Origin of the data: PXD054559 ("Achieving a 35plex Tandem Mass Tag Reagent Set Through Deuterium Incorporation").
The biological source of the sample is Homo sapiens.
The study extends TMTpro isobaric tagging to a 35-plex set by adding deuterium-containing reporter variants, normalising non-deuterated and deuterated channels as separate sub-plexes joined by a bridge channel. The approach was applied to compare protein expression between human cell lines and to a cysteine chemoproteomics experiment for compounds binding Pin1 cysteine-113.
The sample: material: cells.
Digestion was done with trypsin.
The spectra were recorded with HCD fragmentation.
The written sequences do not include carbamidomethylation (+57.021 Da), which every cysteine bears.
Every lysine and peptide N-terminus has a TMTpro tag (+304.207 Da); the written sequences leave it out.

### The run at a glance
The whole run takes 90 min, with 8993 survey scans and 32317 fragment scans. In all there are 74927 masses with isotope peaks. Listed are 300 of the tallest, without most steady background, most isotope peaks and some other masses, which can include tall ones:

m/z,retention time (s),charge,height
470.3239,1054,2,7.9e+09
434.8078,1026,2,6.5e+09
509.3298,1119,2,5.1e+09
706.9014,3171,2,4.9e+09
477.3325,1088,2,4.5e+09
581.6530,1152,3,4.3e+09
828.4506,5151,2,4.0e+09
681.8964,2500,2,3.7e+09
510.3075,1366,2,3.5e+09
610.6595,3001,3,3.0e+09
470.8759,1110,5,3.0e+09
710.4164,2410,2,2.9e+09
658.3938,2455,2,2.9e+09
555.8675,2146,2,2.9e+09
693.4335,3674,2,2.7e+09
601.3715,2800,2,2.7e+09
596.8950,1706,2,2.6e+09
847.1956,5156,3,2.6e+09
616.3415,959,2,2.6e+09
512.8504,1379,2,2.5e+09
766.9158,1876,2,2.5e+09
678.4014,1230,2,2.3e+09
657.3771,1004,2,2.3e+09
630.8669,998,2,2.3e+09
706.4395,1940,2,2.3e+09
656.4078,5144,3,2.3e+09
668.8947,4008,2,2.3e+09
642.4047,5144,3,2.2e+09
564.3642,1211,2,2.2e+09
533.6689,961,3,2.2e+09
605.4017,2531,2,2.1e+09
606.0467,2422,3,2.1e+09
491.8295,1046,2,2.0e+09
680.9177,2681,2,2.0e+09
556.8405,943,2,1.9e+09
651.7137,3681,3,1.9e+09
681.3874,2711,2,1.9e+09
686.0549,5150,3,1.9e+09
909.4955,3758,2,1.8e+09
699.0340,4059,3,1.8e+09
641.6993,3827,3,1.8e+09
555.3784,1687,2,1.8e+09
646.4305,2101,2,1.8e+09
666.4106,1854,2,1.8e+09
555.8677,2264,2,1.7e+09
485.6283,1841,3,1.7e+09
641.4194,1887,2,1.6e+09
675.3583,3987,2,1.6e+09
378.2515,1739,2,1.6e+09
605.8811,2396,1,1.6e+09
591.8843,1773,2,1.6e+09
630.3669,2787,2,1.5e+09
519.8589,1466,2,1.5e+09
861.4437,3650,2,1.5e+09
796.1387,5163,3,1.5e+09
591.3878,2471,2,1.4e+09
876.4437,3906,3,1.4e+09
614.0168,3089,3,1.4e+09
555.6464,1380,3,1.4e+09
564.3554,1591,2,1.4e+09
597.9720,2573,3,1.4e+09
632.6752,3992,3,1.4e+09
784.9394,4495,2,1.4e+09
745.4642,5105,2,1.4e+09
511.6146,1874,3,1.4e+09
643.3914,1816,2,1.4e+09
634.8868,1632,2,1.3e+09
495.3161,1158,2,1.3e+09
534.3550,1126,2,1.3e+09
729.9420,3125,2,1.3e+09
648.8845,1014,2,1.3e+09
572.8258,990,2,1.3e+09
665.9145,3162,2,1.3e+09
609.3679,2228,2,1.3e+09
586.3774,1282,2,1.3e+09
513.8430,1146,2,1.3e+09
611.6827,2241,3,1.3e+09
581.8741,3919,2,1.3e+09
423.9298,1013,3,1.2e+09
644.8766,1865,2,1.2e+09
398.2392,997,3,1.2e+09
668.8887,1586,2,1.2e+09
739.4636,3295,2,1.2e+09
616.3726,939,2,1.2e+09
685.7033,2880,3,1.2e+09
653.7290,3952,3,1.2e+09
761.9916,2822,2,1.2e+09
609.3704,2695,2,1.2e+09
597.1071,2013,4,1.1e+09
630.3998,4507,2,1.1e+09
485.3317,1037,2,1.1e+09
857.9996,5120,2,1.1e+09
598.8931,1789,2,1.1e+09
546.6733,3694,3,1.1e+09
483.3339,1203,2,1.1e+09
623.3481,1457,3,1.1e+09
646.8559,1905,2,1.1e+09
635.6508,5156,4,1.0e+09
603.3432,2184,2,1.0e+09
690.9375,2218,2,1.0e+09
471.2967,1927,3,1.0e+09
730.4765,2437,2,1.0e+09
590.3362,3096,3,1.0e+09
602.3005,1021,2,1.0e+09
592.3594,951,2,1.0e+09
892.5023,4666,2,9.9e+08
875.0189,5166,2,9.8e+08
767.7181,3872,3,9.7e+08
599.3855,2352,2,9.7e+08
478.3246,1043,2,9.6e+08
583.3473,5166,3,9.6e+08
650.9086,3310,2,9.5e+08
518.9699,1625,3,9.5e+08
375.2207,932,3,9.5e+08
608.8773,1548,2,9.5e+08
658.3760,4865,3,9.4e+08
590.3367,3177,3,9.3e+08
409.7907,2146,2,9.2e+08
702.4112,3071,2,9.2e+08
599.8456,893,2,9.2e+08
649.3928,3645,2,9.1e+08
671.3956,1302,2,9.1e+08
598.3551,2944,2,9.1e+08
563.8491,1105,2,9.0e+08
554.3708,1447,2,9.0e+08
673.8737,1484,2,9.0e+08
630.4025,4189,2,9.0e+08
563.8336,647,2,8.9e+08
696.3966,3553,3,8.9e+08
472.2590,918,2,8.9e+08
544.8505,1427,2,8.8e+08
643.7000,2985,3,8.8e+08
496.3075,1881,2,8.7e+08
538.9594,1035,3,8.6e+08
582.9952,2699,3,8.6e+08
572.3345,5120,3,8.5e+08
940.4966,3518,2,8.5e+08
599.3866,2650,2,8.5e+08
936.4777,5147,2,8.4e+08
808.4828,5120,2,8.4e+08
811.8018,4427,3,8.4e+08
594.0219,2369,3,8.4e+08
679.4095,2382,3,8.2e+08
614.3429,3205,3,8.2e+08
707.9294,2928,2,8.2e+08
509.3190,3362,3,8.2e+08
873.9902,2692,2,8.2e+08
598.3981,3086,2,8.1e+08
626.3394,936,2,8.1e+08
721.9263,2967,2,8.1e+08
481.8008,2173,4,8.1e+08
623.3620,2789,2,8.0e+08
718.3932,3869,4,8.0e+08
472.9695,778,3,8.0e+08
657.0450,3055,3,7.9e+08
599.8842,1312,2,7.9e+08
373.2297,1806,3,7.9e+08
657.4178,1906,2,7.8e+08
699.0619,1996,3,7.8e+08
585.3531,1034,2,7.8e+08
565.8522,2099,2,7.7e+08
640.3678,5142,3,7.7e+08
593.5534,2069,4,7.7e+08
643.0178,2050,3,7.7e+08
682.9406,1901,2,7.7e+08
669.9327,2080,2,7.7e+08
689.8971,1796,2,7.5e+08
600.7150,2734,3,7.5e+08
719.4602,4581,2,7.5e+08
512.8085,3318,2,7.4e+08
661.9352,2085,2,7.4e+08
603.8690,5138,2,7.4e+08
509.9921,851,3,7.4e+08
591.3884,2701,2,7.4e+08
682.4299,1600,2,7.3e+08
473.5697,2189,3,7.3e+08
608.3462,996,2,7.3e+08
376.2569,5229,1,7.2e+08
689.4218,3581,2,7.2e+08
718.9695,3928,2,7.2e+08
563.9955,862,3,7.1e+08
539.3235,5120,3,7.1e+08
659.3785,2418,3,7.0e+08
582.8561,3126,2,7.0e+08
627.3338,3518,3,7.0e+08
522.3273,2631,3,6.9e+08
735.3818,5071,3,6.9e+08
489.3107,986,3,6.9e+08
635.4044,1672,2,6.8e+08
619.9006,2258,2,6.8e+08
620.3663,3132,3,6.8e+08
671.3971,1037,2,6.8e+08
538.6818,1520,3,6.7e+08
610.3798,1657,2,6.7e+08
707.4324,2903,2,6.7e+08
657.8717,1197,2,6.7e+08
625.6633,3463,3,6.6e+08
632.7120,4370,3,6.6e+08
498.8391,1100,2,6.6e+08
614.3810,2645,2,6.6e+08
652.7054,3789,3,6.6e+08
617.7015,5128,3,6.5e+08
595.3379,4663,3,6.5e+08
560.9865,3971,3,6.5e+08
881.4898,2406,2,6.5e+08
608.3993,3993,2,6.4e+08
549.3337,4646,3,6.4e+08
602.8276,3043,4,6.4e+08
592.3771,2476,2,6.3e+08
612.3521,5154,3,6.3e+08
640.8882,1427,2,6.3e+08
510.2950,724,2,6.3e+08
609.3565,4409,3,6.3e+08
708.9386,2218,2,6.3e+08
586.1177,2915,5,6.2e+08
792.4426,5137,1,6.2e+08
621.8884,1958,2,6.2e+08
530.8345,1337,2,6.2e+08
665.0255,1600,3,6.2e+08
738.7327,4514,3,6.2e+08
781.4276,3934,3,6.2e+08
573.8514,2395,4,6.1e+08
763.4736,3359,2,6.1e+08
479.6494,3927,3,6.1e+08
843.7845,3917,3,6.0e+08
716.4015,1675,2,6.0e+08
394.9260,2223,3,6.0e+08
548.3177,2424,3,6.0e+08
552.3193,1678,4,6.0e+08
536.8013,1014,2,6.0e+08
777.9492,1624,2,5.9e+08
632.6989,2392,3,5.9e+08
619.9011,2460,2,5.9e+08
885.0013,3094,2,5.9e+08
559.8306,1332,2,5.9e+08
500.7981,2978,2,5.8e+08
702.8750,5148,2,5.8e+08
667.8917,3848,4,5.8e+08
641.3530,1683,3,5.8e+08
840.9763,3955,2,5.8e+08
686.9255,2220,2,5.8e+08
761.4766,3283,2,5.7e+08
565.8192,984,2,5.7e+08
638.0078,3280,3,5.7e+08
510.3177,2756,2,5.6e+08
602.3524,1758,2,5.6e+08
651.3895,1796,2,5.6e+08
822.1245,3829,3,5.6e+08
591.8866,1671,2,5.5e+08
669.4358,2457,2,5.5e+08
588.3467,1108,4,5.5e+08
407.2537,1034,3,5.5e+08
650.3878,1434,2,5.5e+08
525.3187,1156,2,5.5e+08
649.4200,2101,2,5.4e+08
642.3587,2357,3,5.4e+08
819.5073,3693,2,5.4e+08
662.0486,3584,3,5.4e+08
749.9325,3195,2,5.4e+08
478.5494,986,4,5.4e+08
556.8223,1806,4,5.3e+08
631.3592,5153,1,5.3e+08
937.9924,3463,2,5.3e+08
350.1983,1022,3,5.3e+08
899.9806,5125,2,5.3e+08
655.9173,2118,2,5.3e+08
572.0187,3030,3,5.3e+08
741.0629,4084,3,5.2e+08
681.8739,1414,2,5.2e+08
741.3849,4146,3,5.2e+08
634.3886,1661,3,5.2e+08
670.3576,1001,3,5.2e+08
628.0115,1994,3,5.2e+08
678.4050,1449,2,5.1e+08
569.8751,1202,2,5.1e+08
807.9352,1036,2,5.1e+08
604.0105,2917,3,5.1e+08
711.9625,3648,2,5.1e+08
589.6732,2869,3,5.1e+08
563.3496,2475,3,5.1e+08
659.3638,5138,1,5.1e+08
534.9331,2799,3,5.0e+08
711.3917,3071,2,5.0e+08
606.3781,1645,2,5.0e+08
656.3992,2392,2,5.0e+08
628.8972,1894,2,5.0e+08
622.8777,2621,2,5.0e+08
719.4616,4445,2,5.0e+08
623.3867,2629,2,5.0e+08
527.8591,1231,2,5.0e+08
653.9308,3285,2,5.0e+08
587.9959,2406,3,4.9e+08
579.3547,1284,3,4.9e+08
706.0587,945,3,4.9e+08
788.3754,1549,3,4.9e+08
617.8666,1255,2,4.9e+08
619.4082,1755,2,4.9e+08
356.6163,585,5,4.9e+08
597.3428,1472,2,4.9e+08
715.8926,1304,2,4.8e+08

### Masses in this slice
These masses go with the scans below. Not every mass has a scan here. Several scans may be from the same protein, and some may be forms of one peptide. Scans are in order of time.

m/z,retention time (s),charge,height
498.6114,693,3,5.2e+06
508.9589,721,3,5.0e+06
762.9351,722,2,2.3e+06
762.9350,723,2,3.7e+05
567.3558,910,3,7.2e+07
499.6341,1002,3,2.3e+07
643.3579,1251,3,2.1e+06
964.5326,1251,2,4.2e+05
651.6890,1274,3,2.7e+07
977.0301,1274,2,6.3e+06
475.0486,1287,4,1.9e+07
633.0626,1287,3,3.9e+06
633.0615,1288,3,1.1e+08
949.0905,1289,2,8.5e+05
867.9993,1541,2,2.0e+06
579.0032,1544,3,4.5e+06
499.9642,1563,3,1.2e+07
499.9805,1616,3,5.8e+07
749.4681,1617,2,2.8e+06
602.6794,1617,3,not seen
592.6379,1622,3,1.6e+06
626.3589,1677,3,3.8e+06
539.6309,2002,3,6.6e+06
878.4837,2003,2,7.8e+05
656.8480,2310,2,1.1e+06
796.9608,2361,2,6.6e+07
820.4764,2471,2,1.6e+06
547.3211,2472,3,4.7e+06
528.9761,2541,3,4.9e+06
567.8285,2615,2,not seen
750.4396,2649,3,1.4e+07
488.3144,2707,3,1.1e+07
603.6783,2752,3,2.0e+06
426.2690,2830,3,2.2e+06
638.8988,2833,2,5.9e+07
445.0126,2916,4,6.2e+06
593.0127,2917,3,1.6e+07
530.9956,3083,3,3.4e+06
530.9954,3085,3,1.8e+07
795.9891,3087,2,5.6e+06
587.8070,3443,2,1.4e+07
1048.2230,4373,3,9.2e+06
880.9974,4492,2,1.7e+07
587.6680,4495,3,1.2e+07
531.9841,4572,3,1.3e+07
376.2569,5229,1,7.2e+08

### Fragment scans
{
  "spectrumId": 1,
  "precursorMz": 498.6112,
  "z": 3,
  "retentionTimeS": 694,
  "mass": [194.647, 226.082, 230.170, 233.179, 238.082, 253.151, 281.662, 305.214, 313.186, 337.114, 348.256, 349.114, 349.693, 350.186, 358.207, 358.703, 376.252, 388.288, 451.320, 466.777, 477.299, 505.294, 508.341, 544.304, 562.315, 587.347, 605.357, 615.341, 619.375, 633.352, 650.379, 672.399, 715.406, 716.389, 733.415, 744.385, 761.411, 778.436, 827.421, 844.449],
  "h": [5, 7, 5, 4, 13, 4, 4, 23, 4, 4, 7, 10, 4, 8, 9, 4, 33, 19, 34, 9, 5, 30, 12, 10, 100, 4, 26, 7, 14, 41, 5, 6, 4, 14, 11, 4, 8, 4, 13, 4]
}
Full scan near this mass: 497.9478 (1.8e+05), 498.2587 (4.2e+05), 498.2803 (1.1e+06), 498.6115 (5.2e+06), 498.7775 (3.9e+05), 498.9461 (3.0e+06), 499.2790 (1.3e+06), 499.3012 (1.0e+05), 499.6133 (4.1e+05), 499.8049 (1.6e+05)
Likeliest peptide: AEGAQN[Ammonia-loss]QGK
Assignment confidence: low
Not ruled out: AEGAQNQ[Ammonia-loss]GK, very low
The peaks do not settle the modification site.
Assigned peaks (first sequence):
* 226.082 = int. QN[Ammonia-loss]
* 305.214 = tag ion
* 348.256 = a1
* 376.252 = b1
* 451.320 = y1
* 477.299 = a2
* 505.294 = b2
* 508.341 = y2
* 544.304 = b3-H2O
* 562.315 = b3
* 605.357 = a4
* 615.341 = b4-H2O
* 619.375 = y3-NH3
* 633.352 = b4
* 715.406 = y4-H2O
* 716.389 = y4-NH3
* 733.415 = y4
* 744.385 = b5-NH3
* 761.411 = b5
* 844.449 = y5-NH3

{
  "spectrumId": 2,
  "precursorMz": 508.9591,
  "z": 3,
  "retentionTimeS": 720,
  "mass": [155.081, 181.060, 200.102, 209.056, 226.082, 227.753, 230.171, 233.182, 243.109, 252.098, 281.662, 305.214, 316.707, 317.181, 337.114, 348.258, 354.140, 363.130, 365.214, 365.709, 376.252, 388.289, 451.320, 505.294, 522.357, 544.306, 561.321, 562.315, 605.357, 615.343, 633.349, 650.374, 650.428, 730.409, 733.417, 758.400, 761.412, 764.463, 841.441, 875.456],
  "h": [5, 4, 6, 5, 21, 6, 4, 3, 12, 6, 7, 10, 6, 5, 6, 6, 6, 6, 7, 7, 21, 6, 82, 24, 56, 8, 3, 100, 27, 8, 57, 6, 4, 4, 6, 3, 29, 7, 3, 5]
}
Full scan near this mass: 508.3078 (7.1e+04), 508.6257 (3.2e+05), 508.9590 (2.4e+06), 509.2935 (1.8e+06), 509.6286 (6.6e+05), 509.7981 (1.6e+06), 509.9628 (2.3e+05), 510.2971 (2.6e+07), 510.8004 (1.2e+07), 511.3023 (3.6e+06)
Likeliest peptide: AEGAQNQAK
Assignment confidence: very high
Assigned peaks:
* 200.102 = int. AQ
* 243.109 = int. QN
* 305.214 = tag ion
* 348.258 = a1
* 376.252 = b1
* 451.320 = y1
* 505.294 = b2
* 522.357 = y2
* 544.306 = b3-H2O
* 562.315 = b3
* 605.357 = a4
* 615.343 = b4-H2O
* 633.349 = b4
* 733.417 = a5
* 761.412 = b5
* 764.463 = y4
* 875.456 = b6

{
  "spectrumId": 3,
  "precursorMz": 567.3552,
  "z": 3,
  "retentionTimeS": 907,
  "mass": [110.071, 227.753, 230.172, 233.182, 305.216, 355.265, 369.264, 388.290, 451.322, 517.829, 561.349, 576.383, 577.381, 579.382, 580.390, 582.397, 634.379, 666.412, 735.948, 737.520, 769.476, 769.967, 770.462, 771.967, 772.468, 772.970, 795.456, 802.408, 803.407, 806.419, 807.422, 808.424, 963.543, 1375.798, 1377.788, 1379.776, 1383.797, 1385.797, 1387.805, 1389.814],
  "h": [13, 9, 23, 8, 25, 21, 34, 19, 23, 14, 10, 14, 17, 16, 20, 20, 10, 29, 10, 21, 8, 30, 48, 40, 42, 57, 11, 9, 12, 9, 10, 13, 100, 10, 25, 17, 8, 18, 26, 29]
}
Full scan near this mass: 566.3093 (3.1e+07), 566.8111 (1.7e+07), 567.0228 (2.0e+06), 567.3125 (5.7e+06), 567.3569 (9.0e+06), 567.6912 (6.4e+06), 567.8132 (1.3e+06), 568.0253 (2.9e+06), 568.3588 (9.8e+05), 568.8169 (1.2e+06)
Likeliest peptide: KPAESQK
Assignment confidence: very high
Assigned peaks:
* 305.216 = tag ion
* 369.264 = b1²⁺
* 451.322 = y1
* 517.829 = b4²⁺
* 561.349 = b5²⁺
* 579.382 = y2
* 666.412 = y3
* 737.520 = b1
* 795.456 = y4
* 963.543 = y6

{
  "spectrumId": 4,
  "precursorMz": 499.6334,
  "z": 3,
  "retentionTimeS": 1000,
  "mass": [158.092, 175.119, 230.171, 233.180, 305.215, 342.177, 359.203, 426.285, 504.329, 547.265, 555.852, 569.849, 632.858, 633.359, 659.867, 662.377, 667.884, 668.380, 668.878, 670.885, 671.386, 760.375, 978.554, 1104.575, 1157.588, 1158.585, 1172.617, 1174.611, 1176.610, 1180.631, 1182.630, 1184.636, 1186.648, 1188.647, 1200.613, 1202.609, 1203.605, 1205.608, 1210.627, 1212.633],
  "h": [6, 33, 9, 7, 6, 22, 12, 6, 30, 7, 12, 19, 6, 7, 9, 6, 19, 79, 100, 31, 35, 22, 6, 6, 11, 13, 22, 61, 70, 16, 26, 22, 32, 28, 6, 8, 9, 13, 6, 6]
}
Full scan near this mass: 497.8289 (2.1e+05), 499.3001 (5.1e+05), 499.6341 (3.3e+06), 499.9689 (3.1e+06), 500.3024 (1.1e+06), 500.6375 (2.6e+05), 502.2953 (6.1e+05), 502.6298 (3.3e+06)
Likeliest peptide: KGGVGMPSR
Assignment confidence: very high
Assigned peaks:
* 158.092 = y1-NH3
* 175.119 = y1
* 305.215 = tag ion
* 342.177 = y3-NH3
* 359.203 = y3
* 426.285 = b3²⁺
* 504.329 = b5²⁺
* 547.265 = y5
* 569.849 = b6²⁺
* 760.375 = y8

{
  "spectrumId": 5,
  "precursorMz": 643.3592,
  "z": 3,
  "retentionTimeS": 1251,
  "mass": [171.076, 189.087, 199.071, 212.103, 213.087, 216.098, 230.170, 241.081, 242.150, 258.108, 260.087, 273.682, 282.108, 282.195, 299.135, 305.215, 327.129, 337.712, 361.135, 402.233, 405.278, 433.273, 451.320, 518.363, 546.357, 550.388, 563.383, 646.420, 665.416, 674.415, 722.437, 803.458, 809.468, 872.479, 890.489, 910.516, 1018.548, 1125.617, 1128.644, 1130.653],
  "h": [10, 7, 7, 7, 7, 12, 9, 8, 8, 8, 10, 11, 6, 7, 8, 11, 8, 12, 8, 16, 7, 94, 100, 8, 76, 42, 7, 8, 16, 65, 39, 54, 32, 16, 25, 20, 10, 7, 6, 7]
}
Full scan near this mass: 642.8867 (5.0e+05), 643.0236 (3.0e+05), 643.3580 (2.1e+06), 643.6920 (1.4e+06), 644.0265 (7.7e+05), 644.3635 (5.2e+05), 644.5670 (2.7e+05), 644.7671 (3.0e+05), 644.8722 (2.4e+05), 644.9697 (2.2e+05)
Likeliest peptide: QLQESQTSGDVK
Assignment confidence: very high
Assigned peaks:
* 171.076 = int. TS-H2O
* 189.087 = int. TS
* 216.098 = int. SQ
* 242.150 = int. LQ
* 258.108 = int. QE
* 260.087 = int. SGD
* 305.215 = tag ion
* 361.135 = int. TSGD
* 405.278 = a1
* 433.273 = b1
* 451.320 = y1
* 518.363 = a2
* 546.357 = b2
* 550.388 = y2
* 646.420 = a3
* 665.416 = y3
* 674.415 = b3
* 722.437 = y4
* 803.458 = b4
* 809.468 = y5
* 872.479 = b5-H2O
* 890.489 = b5
* 910.516 = y6
* 1018.548 = b6
* 1125.617 = y8

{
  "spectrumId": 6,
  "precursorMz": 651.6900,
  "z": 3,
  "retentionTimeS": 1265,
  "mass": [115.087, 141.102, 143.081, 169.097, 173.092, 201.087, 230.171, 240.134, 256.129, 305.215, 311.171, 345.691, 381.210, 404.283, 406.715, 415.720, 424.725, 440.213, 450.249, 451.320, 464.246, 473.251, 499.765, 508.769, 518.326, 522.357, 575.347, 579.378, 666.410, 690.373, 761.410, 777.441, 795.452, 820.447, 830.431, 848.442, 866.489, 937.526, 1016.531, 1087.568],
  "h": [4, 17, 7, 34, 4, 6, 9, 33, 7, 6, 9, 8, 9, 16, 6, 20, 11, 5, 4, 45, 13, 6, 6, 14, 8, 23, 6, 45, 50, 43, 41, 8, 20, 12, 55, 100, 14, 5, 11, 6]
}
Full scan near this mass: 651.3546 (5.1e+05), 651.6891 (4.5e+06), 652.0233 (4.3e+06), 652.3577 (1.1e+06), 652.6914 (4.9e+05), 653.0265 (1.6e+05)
Likeliest peptide: VNGDASPAAAESGAK
Assignment confidence: very high
Assigned peaks:
* 115.087 = int. AA-CO
* 141.102 = int. PA-CO
* 143.081 = int. AA
* 169.097 = int. PA
* 173.092 = int. AE-CO
* 201.087 = int. AE
* 240.134 = int. PAA
* 256.129 = int. ASP
* 305.215 = tag ion
* 311.171 = int. PAAA
* 404.283 = b1
* 440.213 = int. PAAAE
* 451.320 = y1
* 518.326 = b2
* 522.357 = y2
* 575.347 = b3
* 579.378 = y3
* 666.410 = y4
* 690.373 = b4
* 761.410 = b5
* 777.441 = y5-H2O
* 795.452 = y5
* 820.447 = a6
* 830.431 = b6-H2O
* 848.442 = b6
* 866.489 = y6
* 937.526 = y7
* 1016.531 = b8
* 1087.568 = b9

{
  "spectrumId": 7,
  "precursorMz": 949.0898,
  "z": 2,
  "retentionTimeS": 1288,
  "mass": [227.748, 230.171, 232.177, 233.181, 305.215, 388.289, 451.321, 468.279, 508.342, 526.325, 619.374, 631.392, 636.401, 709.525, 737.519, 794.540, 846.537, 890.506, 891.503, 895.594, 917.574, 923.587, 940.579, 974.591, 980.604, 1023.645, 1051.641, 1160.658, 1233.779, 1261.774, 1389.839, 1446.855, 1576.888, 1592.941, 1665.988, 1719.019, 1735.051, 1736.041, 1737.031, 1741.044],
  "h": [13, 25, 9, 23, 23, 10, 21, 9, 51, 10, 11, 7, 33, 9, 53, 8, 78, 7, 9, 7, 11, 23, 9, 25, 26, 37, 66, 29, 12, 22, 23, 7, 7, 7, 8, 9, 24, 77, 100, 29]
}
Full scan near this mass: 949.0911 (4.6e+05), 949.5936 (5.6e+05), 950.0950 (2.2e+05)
Likeliest peptide: KGEGAPIQGK
Assignment confidence: very high
Assigned peaks:
* 305.215 = tag ion
* 451.321 = y1
* 508.342 = y2
* 526.325 = b5²⁺
* 619.374 = y3-NH3
* 631.392 = b7²⁺
* 636.401 = y3
* 709.525 = a1
* 737.519 = b1
* 794.540 = b2
* 846.537 = y5
* 895.594 = a3
* 917.574 = y6
* 923.587 = b3
* 940.579 = precursor-NH3²⁺
* 974.591 = y7
* 980.604 = b4
* 1023.645 = a5
* 1051.641 = b5
* 1160.658 = y9
* 1233.779 = a7
* 1261.774 = b7
* 1389.839 = b8
* 1446.855 = b9

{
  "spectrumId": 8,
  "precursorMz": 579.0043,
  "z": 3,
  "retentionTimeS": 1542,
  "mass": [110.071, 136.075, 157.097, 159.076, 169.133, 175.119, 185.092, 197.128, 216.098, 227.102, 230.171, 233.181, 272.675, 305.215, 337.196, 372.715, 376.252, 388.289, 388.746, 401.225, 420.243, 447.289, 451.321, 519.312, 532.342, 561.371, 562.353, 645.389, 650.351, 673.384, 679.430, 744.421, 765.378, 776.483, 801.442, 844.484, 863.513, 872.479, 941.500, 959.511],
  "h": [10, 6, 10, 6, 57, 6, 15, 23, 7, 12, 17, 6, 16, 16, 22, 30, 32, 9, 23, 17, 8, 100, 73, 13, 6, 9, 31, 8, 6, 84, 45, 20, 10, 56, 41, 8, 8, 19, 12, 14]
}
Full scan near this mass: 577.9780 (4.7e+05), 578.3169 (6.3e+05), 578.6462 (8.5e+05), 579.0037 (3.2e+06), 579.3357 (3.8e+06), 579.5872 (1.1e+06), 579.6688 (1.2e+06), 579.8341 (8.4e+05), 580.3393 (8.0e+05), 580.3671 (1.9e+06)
Likeliest peptide: AAPEAGASPVEK
Assignment confidence: very high
Assigned peaks:
* 157.097 = int. SP-CO
* 159.076 = int. AS
* 169.133 = int. PV-CO
* 185.092 = int. SP
* 197.128 = int. PV
* 216.098 = int. GAS
* 227.102 = int. PE
* 305.215 = tag ion
* 376.252 = b1
* 388.746 = y4²⁺
* 447.289 = b2
* 451.321 = y1
* 562.353 = y2-H2O
* 645.389 = a4
* 673.384 = b4
* 679.430 = y3
* 744.421 = b5
* 776.483 = y4
* 801.442 = b6
* 844.484 = a7
* 863.513 = y5
* 872.479 = b7
* 941.500 = b8-H2O
* 959.511 = b8

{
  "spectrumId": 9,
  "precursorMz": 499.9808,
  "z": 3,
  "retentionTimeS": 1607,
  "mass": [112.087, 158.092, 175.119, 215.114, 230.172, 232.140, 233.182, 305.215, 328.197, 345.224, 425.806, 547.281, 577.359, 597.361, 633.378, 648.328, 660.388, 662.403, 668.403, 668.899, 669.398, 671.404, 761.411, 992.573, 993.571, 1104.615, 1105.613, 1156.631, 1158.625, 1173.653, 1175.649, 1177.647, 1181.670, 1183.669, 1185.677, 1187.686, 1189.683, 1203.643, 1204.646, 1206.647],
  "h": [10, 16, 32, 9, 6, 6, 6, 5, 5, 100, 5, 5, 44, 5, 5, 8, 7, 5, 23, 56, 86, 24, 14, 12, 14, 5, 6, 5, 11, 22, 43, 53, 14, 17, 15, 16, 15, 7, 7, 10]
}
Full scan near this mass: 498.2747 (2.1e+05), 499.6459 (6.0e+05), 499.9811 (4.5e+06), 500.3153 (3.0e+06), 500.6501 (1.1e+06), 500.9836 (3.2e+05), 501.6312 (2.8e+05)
Likeliest peptide: KLTSDLGR
Assignment confidence: very high
Assigned peaks:
* 112.087 = imm R-NH3
* 158.092 = y1-NH3
* 175.119 = y1
* 215.114 = y2-NH3
* 232.140 = y2
* 305.215 = tag ion
* 328.197 = y3-NH3
* 345.224 = y3
* 425.806 = b2²⁺
* 547.281 = y5
* 577.359 = b5²⁺
* 648.328 = y6
* 662.403 = b7²⁺
* 761.411 = y7

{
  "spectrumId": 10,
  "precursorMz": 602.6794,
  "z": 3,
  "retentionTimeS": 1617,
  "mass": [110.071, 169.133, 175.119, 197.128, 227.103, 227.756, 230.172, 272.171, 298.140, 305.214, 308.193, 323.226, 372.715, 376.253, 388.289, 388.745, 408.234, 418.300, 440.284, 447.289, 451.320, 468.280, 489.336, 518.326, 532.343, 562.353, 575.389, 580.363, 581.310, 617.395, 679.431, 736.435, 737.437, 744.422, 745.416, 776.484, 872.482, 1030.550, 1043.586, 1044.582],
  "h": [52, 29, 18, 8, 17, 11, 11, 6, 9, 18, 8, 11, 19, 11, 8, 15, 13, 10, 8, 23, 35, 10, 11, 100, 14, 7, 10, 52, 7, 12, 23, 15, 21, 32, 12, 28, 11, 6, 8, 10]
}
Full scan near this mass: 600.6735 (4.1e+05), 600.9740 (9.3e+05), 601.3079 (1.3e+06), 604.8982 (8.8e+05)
Against scan 8, this peptide measures about 71.03 Da heavier. Recurring here: scan 8's b1, b2, y1, y3, y4 and y4²⁺. Moved by the same mass: that scan's b4 to 744.422 (b5 here), b6 to 872.482 (b7 here), b8 to 1030.550 (b9 here).
Likeliest peptide: AAAPEAGASPVEK
Assignment confidence: very high
Assigned peaks:
* 169.133 = int. PV-CO
* 197.128 = int. PV
* 227.103 = int. PE
* 298.140 = int. APE
* 305.214 = tag ion
* 376.253 = b1
* 388.745 = y4²⁺
* 447.289 = b2
* 451.320 = y1
* 518.326 = b3
* 562.353 = y2-H2O
* 580.363 = y2
* 679.431 = y3
* 744.422 = b5
* 776.484 = y4
* 872.482 = b7
* 1030.550 = b9

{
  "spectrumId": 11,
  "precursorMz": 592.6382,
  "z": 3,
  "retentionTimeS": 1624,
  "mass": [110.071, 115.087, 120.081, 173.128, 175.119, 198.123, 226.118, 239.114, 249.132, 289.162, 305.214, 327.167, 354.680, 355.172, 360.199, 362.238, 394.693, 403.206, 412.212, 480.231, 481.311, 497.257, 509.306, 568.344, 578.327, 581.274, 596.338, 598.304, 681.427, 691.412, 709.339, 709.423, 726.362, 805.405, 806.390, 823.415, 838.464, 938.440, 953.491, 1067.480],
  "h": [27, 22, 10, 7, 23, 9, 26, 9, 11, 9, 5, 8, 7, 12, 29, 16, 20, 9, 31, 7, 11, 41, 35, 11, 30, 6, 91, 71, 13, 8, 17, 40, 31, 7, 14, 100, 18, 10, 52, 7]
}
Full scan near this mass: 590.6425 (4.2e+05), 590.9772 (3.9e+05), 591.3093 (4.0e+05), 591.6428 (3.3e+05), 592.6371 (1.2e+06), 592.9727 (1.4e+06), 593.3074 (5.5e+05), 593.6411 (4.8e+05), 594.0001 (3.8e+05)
Likeliest peptide: GFSLEDPQTHANR
Assignment confidence: very high
Assigned peaks:
* 110.071 = imm H
* 120.081 = imm F
* 175.119 = y1
* 198.123 = int. PQ-CO
* 226.118 = int. PQ
* 239.114 = int. TH
* 249.132 = y4²⁺
* 289.162 = y2
* 305.214 = tag ion
* 327.167 = int. PQT
* 354.680 = y6-H2O²⁺
* 355.172 = y6-NH3²⁺
* 360.199 = y3
* 362.238 = b1
* 403.206 = y7-H2O²⁺
* 412.212 = y7²⁺
* 480.231 = y4-NH3
* 481.311 = a2
* 497.257 = y4
* 509.306 = b2
* 568.344 = a3
* 578.327 = b3-H2O
* 581.274 = y5-NH3
* 596.338 = b3
* 598.304 = y5
* 681.427 = a4
* 691.412 = b4-H2O
* 709.339 = y6-NH3
* 709.423 = b4
* 726.362 = y6
* 805.405 = y7-H2O
* 806.390 = y7-NH3
* 823.415 = y7
* 838.464 = b5
* 938.440 = y8
* 953.491 = b6
* 1067.480 = y9

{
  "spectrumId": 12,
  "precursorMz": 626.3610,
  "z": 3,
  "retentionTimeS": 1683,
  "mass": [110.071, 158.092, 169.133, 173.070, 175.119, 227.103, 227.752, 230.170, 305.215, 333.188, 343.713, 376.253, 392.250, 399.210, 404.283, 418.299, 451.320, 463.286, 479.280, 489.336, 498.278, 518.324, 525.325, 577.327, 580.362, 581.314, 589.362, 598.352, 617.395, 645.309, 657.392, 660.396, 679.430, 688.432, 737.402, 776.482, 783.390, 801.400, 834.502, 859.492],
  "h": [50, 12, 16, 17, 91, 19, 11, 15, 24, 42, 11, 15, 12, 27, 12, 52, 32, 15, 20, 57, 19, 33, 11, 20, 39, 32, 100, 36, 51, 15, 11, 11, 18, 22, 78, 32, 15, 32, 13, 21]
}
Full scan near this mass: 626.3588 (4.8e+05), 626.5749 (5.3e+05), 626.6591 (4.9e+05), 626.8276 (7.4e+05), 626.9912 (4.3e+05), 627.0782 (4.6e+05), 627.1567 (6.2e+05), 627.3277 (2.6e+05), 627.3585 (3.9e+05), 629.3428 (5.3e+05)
Compared with scan 10, the neutral mass is about 71.04 Da heavier. Shared peaks include scan 10's b1, b3, y1, y2, y3 and y4.
Likeliest peptide: AAAAPEAGASPVEK
Assignment confidence: very high
Assigned peaks:
* 305.215 = tag ion
* 376.253 = b1
* 451.320 = y1
* 518.324 = b3
* 580.362 = y2
* 589.362 = b4
* 679.430 = y3
* 776.482 = y4

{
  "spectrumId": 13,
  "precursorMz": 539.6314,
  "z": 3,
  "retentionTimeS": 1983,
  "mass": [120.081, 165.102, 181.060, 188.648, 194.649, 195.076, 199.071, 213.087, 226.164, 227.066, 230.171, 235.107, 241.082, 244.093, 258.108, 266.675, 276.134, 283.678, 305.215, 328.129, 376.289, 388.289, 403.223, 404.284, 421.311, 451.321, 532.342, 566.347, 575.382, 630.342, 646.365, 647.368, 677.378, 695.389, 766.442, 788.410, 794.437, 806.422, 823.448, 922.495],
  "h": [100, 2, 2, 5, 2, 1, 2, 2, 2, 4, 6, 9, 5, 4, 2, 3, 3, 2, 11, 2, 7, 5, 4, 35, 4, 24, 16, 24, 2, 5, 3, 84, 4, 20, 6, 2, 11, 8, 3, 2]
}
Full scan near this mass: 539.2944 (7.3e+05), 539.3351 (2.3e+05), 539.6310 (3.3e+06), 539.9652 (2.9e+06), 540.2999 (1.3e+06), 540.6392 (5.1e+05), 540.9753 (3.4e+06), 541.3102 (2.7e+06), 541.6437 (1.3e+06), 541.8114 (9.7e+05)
Likeliest peptide: VQDFQEDK
Assignment confidence: very high
Assigned peaks:
* 120.081 = imm F
* 226.164 = y1²⁺
* 244.093 = int. QD
* 258.108 = int. QE
* 276.134 = int. FQ
* 283.678 = y2²⁺
* 305.215 = tag ion
* 376.289 = a1
* 403.223 = y4-H2O²⁺
* 404.284 = b1
* 451.321 = y1
* 532.342 = b2
* 566.347 = y2
* 630.342 = b3-NH3
* 647.368 = b3
* 677.378 = y3-H2O
* 695.389 = y3
* 766.442 = a4
* 794.437 = b4
* 806.422 = y4-NH3
* 823.448 = y4
* 922.495 = b5

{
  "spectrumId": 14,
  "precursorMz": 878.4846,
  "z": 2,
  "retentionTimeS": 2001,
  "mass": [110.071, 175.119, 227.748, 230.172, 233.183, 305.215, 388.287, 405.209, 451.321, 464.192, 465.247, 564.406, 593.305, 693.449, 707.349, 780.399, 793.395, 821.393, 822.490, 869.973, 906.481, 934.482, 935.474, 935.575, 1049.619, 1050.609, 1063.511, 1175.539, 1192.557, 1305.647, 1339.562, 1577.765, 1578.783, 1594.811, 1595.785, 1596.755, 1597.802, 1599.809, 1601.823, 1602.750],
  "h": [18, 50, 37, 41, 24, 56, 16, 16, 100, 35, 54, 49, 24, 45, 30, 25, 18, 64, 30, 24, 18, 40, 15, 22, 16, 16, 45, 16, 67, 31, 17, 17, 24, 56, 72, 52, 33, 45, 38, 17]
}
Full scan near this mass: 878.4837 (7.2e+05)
Likeliest peptide: CQNNLEEIK
Assignment confidence: very high
Assigned peaks:
* 305.215 = tag ion
* 451.321 = y1
* 465.247 = b1
* 564.406 = y2
* 593.305 = b2
* 693.449 = y3
* 707.349 = b3
* 793.395 = a4
* 821.393 = b4
* 822.490 = y4
* 869.973 = precursor-NH3²⁺
* 906.481 = a5
* 934.482 = b5
* 935.575 = y5
* 1049.619 = y6
* 1063.511 = b6
* 1175.539 = b7-NH3
* 1192.557 = b7
* 1305.647 = b8

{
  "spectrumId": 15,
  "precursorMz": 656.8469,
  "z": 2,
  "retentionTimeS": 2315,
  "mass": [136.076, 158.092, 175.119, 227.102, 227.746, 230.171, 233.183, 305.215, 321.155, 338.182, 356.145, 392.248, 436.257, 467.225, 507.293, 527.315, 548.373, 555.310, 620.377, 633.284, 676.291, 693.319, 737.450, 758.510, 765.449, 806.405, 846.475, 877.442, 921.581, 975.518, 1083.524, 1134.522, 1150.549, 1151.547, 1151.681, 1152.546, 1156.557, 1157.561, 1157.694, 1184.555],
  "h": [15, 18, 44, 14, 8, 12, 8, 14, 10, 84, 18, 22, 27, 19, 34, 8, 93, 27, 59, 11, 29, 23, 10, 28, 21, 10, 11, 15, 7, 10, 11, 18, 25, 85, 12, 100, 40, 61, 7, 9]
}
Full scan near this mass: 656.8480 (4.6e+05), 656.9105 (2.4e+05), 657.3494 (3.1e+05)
Likeliest peptide: MALPEEYR
Assignment confidence: very high
Assigned peaks:
* 136.076 = imm Y
* 158.092 = y1-NH3
* 175.119 = y1
* 305.215 = tag ion
* 321.155 = y2-NH3
* 338.182 = y2
* 356.145 = int. PEE
* 436.257 = b1
* 467.225 = y3
* 507.293 = b2
* 620.377 = b3
* 676.291 = y5-NH3
* 693.319 = y5
* 806.405 = y6
* 846.475 = b5
* 877.442 = y7
* 975.518 = b6

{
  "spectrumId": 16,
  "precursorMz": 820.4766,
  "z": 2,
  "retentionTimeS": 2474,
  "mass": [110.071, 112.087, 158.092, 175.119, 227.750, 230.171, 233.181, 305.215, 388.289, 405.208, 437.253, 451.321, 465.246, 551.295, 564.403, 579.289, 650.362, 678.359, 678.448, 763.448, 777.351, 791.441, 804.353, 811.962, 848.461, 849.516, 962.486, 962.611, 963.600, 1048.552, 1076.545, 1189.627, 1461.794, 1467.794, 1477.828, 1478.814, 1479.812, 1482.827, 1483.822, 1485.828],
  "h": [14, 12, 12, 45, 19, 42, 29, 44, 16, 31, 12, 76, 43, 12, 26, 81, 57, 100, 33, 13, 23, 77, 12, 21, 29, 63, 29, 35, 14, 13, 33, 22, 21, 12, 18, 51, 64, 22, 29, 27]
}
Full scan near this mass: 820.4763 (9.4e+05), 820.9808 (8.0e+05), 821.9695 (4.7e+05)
Likeliest peptide: CNVLGNNLK
Assignment confidence: very high
Assigned peaks:
* 305.215 = tag ion
* 437.253 = a1
* 451.321 = y1
* 465.246 = b1
* 551.295 = a2
* 564.403 = y2
* 579.289 = b2
* 650.362 = a3
* 678.359 = b3
* 678.448 = y3
* 763.448 = a4
* 791.441 = b4
* 811.962 = precursor-NH3²⁺
* 848.461 = b5
* 849.516 = y5
* 1048.552 = a7
* 1076.545 = b7
* 1189.627 = b8

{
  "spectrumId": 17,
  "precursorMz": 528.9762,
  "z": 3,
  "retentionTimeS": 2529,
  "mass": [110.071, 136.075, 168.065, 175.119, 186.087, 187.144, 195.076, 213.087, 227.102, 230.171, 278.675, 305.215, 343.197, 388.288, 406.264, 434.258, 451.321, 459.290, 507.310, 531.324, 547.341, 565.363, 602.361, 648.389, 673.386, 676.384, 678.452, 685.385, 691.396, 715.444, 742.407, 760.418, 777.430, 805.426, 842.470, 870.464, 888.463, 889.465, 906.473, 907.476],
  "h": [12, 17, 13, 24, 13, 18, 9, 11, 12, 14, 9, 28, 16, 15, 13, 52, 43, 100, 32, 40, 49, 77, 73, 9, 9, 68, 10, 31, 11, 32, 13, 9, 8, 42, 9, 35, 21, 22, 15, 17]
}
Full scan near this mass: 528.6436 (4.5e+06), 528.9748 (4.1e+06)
Likeliest peptide: PGPEGQLAATALR
Assignment confidence: high
Not ruled out: ELEETLNK via the M+1 peak, very low
More than one peptide fits the precursor and some of the fragments.
Assigned peaks (first sequence):
* 175.119 = y1
* 305.215 = tag ion
* 459.290 = b2
* 531.324 = y5
* 602.361 = y6
* 685.385 = b4
* 715.444 = y7
* 742.407 = b5
* 842.470 = a6
* 870.464 = b6

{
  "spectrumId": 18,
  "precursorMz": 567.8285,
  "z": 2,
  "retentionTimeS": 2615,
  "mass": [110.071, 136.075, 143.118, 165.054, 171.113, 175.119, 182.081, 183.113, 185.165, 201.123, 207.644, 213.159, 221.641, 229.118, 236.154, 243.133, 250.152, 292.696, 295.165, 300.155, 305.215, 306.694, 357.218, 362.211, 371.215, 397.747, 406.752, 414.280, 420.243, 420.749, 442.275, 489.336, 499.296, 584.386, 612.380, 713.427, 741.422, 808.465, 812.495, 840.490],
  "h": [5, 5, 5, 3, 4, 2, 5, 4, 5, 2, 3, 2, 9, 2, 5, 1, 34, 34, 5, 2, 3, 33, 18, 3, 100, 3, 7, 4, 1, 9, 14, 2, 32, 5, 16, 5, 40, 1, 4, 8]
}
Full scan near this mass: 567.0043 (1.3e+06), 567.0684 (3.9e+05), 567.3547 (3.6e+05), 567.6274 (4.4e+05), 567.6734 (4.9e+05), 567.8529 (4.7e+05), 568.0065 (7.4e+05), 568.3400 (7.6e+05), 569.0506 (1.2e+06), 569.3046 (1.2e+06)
Likeliest peptide: HGLEVIY
Assignment confidence: very high
Assigned peaks:
* 110.071 = imm H
* 136.075 = imm Y
* 143.118 = int. GL-CO
* 171.113 = int. GL
* 182.081 = y1
* 185.165 = int. VI-CO
* 201.123 = int. EV-CO
* 213.159 = int. VI
* 229.118 = int. EV
* 243.133 = int. LE
* 295.165 = y2
* 300.155 = int. GLE
* 305.215 = tag ion
* 362.211 = b4-H2O²⁺
* 371.215 = b4²⁺
* 414.280 = a1
* 420.749 = b5²⁺
* 442.275 = b1
* 499.296 = b2
* 584.386 = a3
* 612.380 = b3
* 713.427 = a4
* 741.422 = b4
* 812.495 = a5
* 840.490 = b5

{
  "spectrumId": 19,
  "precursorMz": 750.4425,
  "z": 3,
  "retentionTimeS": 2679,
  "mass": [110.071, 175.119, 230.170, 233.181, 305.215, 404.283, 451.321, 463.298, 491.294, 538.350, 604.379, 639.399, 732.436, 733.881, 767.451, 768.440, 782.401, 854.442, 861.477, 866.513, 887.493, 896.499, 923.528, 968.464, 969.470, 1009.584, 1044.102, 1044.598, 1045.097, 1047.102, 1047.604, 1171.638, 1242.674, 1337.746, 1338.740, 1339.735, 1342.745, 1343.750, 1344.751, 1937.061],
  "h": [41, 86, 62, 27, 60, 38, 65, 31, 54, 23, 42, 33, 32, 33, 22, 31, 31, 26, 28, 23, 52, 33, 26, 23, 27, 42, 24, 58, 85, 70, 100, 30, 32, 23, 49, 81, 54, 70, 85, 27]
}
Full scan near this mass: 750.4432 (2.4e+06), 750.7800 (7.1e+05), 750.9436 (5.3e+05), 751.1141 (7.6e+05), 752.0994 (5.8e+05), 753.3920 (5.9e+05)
Likeliest peptide: VNGKAGNLGGGVVTIER
Assignment confidence: high
Assigned peaks:
* 175.119 = y1
* 305.215 = tag ion
* 404.283 = b1
* 767.451 = b11²⁺
* 866.513 = b13²⁺
* 887.493 = y9
* 923.528 = y16²⁺
* 1171.638 = y12
* 1242.674 = y13

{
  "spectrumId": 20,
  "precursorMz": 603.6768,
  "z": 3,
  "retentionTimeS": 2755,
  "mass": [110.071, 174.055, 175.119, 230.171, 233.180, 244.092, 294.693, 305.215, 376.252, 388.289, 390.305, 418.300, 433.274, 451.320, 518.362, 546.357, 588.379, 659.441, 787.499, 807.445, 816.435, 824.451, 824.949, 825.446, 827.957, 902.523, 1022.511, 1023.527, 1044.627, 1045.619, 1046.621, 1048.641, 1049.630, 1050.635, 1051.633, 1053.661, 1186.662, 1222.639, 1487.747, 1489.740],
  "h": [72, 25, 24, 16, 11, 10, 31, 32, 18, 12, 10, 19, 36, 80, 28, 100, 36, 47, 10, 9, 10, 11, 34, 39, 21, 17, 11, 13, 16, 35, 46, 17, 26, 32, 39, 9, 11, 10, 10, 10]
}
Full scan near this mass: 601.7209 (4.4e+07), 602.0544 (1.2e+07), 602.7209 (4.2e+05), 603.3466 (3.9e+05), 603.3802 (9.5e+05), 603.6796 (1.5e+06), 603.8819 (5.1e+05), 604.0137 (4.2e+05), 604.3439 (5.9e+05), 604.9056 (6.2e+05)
Likeliest peptide: AGIIQDTW[Dioxidation]HK
Assignment confidence: high
Assigned peaks:
* 110.071 = imm H
* 244.092 = int. QD
* 294.693 = y2²⁺
* 305.215 = tag ion
* 376.252 = b1
* 433.274 = b2
* 451.320 = y1
* 518.362 = a3
* 546.357 = b3
* 588.379 = y2
* 659.441 = b4
* 787.499 = b5
* 902.523 = b6

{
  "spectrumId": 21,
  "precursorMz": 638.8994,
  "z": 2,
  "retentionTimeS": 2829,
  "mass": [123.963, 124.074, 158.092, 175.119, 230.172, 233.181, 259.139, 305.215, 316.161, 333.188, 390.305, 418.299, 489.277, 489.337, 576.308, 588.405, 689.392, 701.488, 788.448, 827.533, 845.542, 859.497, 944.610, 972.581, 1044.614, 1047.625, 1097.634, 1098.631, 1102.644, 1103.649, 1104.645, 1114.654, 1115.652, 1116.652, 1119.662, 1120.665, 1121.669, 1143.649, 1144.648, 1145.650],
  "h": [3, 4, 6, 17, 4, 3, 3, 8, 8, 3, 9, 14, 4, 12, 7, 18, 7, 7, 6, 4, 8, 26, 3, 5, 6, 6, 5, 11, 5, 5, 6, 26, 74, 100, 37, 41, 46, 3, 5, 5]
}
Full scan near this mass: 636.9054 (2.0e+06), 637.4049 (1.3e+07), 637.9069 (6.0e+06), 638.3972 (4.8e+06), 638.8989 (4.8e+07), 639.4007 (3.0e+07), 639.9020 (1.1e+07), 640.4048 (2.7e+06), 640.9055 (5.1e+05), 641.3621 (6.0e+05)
Likeliest peptide: IAVISGVGTR
Assignment confidence: very high
Assigned peaks:
* 158.092 = y1-NH3
* 175.119 = y1
* 259.139 = y2-NH3
* 305.215 = tag ion
* 316.161 = y3-NH3
* 333.188 = y3
* 390.305 = a1
* 418.299 = b1
* 489.277 = y5
* 489.337 = b2
* 576.308 = y6
* 588.405 = b3
* 689.392 = y7
* 701.488 = b4
* 827.533 = b6-H2O
* 845.542 = b6
* 859.497 = y9
* 944.610 = b7

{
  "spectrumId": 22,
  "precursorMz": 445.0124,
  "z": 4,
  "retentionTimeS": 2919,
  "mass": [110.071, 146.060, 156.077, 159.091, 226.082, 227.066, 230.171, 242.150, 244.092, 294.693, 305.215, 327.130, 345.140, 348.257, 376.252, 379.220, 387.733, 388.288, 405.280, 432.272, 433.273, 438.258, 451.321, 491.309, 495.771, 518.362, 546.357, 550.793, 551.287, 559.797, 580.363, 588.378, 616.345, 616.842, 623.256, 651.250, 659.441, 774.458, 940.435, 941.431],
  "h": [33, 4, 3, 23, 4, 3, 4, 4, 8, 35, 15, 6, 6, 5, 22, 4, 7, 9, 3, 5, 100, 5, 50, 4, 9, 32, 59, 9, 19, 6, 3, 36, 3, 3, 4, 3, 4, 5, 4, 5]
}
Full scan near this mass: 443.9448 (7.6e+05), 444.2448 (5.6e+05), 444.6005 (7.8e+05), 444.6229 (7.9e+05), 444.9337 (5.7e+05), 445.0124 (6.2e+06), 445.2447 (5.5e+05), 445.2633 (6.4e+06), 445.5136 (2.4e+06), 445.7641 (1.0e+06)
Against scan 20, the neutral mass is about 31.99 Da lighter. Recurring here: that scan's b1, b2, b3, b4, y1, y2 and y2²⁺.
Likeliest peptide: AGIIQDTWHK
Assignment confidence: very high
Assigned peaks:
* 110.071 = imm H
* 159.091 = imm W
* 242.150 = int. IQ
* 244.092 = int. QD
* 294.693 = y2²⁺
* 305.215 = tag ion
* 327.130 = int. QDT-H2O
* 345.140 = int. QDT
* 348.257 = a1
* 376.252 = b1
* 379.220 = y3-NH3²⁺
* 387.733 = y3²⁺
* 405.280 = a2
* 433.273 = b2
* 438.258 = y4²⁺
* 451.321 = y1
* 495.771 = y5²⁺
* 518.362 = a3
* 546.357 = b3
* 550.793 = y6-H2O²⁺
* 551.287 = y6-NH3²⁺
* 559.797 = y6²⁺
* 588.378 = y2
* 616.345 = y7²⁺
* 616.842 = y7²⁺ isotope
* 659.441 = b4
* 774.458 = y3

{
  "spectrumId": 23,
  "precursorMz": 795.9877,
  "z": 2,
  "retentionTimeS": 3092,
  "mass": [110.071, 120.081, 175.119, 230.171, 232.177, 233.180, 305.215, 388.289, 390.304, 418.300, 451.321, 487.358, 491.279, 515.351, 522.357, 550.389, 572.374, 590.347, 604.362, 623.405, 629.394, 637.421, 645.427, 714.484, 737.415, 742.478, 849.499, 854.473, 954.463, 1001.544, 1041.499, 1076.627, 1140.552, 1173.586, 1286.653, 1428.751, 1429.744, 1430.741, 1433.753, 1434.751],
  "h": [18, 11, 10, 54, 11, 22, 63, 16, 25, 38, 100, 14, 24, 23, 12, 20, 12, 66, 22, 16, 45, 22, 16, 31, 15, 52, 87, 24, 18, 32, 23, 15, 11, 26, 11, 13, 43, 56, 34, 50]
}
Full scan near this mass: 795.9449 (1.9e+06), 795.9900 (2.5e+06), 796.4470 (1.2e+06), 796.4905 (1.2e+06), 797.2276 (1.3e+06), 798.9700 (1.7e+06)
Likeliest peptide: PLGGLPETAK
Assignment confidence: very high
Assigned peaks:
* 305.215 = tag ion
* 451.321 = y1
* 487.358 = a2
* 515.351 = b2
* 522.357 = y2
* 572.374 = b3
* 623.405 = y3
* 629.394 = b4
* 714.484 = a5
* 742.478 = b5
* 849.499 = y5
* 1076.627 = y8

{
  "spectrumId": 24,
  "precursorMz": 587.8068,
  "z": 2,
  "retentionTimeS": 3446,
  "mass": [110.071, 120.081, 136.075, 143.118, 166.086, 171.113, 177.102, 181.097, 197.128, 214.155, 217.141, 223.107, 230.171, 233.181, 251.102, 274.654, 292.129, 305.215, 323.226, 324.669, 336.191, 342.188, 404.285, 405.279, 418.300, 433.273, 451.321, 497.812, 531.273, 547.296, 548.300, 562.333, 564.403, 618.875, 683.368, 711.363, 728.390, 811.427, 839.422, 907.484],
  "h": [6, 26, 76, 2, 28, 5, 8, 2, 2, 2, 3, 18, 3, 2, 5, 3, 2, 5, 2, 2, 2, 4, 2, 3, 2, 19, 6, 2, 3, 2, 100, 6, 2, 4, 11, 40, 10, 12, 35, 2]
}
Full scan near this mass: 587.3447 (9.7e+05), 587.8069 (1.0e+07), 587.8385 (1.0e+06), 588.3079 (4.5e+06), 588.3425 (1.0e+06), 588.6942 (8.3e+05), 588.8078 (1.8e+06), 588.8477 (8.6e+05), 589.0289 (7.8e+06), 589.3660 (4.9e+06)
Likeliest peptide: QDYQLGF
Assignment confidence: very high
Assigned peaks:
* 120.081 = imm F
* 136.075 = imm Y
* 143.118 = int. LG-CO
* 166.086 = y1
* 171.113 = int. LG
* 223.107 = y2
* 292.129 = int. YQ
* 305.215 = tag ion
* 336.191 = y3
* 405.279 = a1
* 433.273 = b1
* 531.273 = b2-NH3
* 548.300 = b2
* 683.368 = a3
* 711.363 = b3
* 811.427 = a4
* 839.422 = b4

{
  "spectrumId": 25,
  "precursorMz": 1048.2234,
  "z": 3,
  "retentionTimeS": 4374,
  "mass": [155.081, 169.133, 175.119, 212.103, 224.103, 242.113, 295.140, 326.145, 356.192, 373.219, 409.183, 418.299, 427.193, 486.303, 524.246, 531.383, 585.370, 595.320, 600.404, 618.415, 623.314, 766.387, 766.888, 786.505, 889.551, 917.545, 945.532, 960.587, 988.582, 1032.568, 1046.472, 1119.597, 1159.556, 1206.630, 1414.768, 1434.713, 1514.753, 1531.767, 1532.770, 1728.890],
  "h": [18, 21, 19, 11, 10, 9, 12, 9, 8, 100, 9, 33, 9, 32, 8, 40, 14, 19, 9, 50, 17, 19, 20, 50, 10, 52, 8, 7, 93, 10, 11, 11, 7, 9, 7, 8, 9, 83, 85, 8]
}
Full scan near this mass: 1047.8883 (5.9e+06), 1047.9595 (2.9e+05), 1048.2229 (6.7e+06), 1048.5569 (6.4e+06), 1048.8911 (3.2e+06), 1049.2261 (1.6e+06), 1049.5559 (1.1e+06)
Likeliest peptide: LISPAMAPGSAGGPVPGGNSSSSSSVVIPTR via the M+1 peak
Assignment confidence: very high
Assigned peaks:
* 155.081 = int. PG
* 175.119 = y1
* 212.103 = int. GGP
* 224.103 = int. PGS-H2O
* 242.113 = int. PGS
* 326.145 = int. PGGN
* 356.192 = y3-NH3
* 373.219 = y3
* 418.299 = b1
* 427.193 = int. PGSAGG
* 486.303 = y4
* 531.383 = b2
* 585.370 = y5
* 600.404 = b3-H2O
* 618.415 = b3
* 766.387 = y16²⁺
* 766.888 = y16²⁺ isotope
* 786.505 = b5
* 889.551 = a6
* 917.545 = b6
* 945.532 = y9
* 960.587 = a7
* 988.582 = b7
* 1032.568 = y10
* 1119.597 = y11
* 1206.630 = y12
* 1414.768 = b13
* 1434.713 = y15
* 1514.753 = y16-NH3
* 1531.767 = y16
* 1532.770 = y16 isotope

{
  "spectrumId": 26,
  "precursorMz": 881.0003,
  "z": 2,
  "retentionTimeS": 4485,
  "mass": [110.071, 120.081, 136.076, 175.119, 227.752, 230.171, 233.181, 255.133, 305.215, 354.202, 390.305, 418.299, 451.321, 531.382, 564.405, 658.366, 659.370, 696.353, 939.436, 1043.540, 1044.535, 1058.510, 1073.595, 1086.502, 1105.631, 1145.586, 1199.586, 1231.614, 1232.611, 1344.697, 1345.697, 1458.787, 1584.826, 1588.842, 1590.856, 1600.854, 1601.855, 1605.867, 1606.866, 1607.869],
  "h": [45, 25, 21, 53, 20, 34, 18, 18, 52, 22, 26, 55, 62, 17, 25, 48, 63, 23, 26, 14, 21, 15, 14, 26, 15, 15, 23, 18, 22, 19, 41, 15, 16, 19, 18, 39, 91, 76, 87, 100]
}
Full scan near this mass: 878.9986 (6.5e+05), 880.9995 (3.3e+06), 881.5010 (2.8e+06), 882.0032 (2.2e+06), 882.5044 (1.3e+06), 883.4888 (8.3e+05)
Likeliest peptide: LLSTGPTEPWSIR
Assignment confidence: high
Assigned peaks:
* 175.119 = y1
* 305.215 = tag ion
* 390.305 = a1
* 418.299 = b1
* 531.382 = b2
* 658.366 = y5

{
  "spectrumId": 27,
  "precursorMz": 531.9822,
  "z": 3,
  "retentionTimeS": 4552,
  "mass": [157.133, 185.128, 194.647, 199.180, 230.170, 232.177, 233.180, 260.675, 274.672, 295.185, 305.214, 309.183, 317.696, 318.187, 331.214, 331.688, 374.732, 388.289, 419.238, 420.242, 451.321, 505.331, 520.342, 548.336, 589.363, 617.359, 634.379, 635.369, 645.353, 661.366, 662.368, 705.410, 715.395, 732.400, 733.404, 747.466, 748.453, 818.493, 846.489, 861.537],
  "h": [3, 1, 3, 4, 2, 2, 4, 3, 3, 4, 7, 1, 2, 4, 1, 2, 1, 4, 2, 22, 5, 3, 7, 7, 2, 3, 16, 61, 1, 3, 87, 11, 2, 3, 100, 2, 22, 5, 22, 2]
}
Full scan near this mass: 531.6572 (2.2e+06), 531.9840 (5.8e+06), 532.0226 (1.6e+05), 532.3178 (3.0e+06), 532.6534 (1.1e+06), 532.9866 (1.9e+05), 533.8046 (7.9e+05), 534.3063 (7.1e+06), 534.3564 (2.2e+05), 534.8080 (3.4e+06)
Likeliest peptide: DLEALLN[Ammonia-loss]SK
Assignment confidence: moderate
Assigned peaks:
* 157.133 = int. AL-CO
* 185.128 = int. AL
* 260.675 = y2-H2O²⁺
* 305.214 = tag ion
* 309.183 = y3-H2O²⁺
* 318.187 = y3²⁺
* 374.732 = y4²⁺
* 420.242 = b1
* 451.321 = y1
* 505.331 = a2
* 520.342 = y2-H2O
* 617.359 = y3-H2O
* 634.379 = a3
* 635.369 = y3
* 662.368 = b3
* 705.410 = a4
* 715.395 = b4-H2O
* 733.404 = b4
* 748.453 = y4
* 818.493 = a5
* 846.489 = b5
* 861.537 = y5

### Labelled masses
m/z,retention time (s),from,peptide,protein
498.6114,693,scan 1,AEGAQN[Ammonia-loss]QGK (uncertain),"RRBP1, if the peptide is right"
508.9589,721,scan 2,AEGAQNQAK,RRBP1
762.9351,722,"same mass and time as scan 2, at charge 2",AEGAQNQAK,RRBP1
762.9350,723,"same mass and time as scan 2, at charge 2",AEGAQNQAK,RRBP1
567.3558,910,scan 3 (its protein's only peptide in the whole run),KPAESQK,CCNA2 (rests on one peptide)
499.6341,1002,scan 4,KGGVGMPSR,ARHGEF1
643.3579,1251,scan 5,QLQESQTSGDVK,DST
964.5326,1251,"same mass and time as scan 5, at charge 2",QLQESQTSGDVK,DST
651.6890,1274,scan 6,VNGDASPAAAESGAK,MARCKS
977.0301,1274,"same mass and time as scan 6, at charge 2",VNGDASPAAAESGAK,MARCKS
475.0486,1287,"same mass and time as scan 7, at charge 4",KGEGAPIQGK,RRBP1
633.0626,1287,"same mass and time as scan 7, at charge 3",KGEGAPIQGK,RRBP1
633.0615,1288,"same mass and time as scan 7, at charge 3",KGEGAPIQGK,RRBP1
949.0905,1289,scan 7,KGEGAPIQGK,RRBP1
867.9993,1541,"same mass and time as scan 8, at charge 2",AAPEAGASPVEK,MARCKS
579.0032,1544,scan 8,AAPEAGASPVEK,MARCKS
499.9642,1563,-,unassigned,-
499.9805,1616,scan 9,KLTSDLGR,RRBP1
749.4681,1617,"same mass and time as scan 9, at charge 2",KLTSDLGR,RRBP1
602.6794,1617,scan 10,AAAPEAGASPVEK,MARCKS
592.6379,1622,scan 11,GFSLEDPQTHANR,HSP90AA1
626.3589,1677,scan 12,AAAAPEAGASPVEK,MARCKS
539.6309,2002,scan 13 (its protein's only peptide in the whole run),VQDFQEDK,PHYH (rests on one peptide)
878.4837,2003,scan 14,CQNNLEEIK,DST
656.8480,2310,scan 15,MALPEEYR,ELP3
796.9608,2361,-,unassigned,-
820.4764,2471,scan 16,CNVLGNNLK,DST
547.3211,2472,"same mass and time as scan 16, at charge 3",CNVLGNNLK,DST
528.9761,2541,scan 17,PGPEGQLAATALR,ARHGEF1
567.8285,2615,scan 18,HGLEVIY,HSP90AA1 (or a close relative)
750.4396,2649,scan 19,VNGKAGNLGGGVVTIER,RPL22
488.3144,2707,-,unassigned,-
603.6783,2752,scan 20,AGIIQDTW[Dioxidation]HK,RRBP1
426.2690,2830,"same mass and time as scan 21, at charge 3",IAVISGVGTR,ELP3
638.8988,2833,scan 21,IAVISGVGTR,ELP3
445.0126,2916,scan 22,AGIIQDTWHK,RRBP1
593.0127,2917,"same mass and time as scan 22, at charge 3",AGIIQDTWHK,RRBP1
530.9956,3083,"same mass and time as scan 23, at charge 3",PLGGLPETAK,DST
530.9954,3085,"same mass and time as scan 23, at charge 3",PLGGLPETAK,DST
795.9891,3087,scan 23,PLGGLPETAK,DST
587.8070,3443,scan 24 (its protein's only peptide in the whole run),QDYQLGF,AIMP2 (rests on one peptide)
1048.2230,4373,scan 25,LISPAMAPGSAGGPVPGGNSSSSSSVVIPTR via the M+1 peak,TBC1D5
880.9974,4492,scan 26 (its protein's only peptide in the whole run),LLSTGPTEPWSIR,BRD8 (rests on one peptide)
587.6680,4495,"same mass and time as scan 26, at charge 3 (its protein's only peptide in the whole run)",LLSTGPTEPWSIR,BRD8 (rests on one peptide)
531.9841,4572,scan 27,DLEALLN[Ammonia-loss]SK (uncertain),"LMNA, if the peptide is right"
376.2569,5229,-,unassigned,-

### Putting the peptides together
- Scans 2, 7, 9, 20 and 22: 4 peptides of Ribosome-binding protein 1 (RRBP1, Q9P2E9). These scans cover residues 292-300, 539-548, 678-687 and 1358-1365 of its 1410 residues. Scan 1 may belong here too.
- Scans 4 and 17: 2 peptides of Rho guanine nucleotide exchange factor 1 (ARHGEF1, Q92888). These scans cover residues 302-310 and 817-829 of its 912 residues.
- Scans 5, 14, 16 and 23: 4 peptides of Dystonin (DST, Q03001). These scans cover residues 1535-1546, 4032-4040, 4974-4982 and 6514-6523 of its 7570 residues.
- Scans 6, 8, 10 and 12: 4 peptides of Myristoylated alanine-rich C-kinase substrate (MARCKS, P29966). These scans cover residues 41-55 and 92-105 of its 332 residues.
- Scans 11 and 18: 2 peptides of Heat shock protein HSP 90-alpha (HSP90AA1, P07900). These scans cover residues 514-520 and 675-687 of its 732 residues. 1 of the peptides could also come from a close relative.
- Scans 15 and 21: 2 peptides of Elongator complex protein 3 (ELP3, Q9H9T3). These scans cover residues 175-182 and 518-527 of its 547 residues.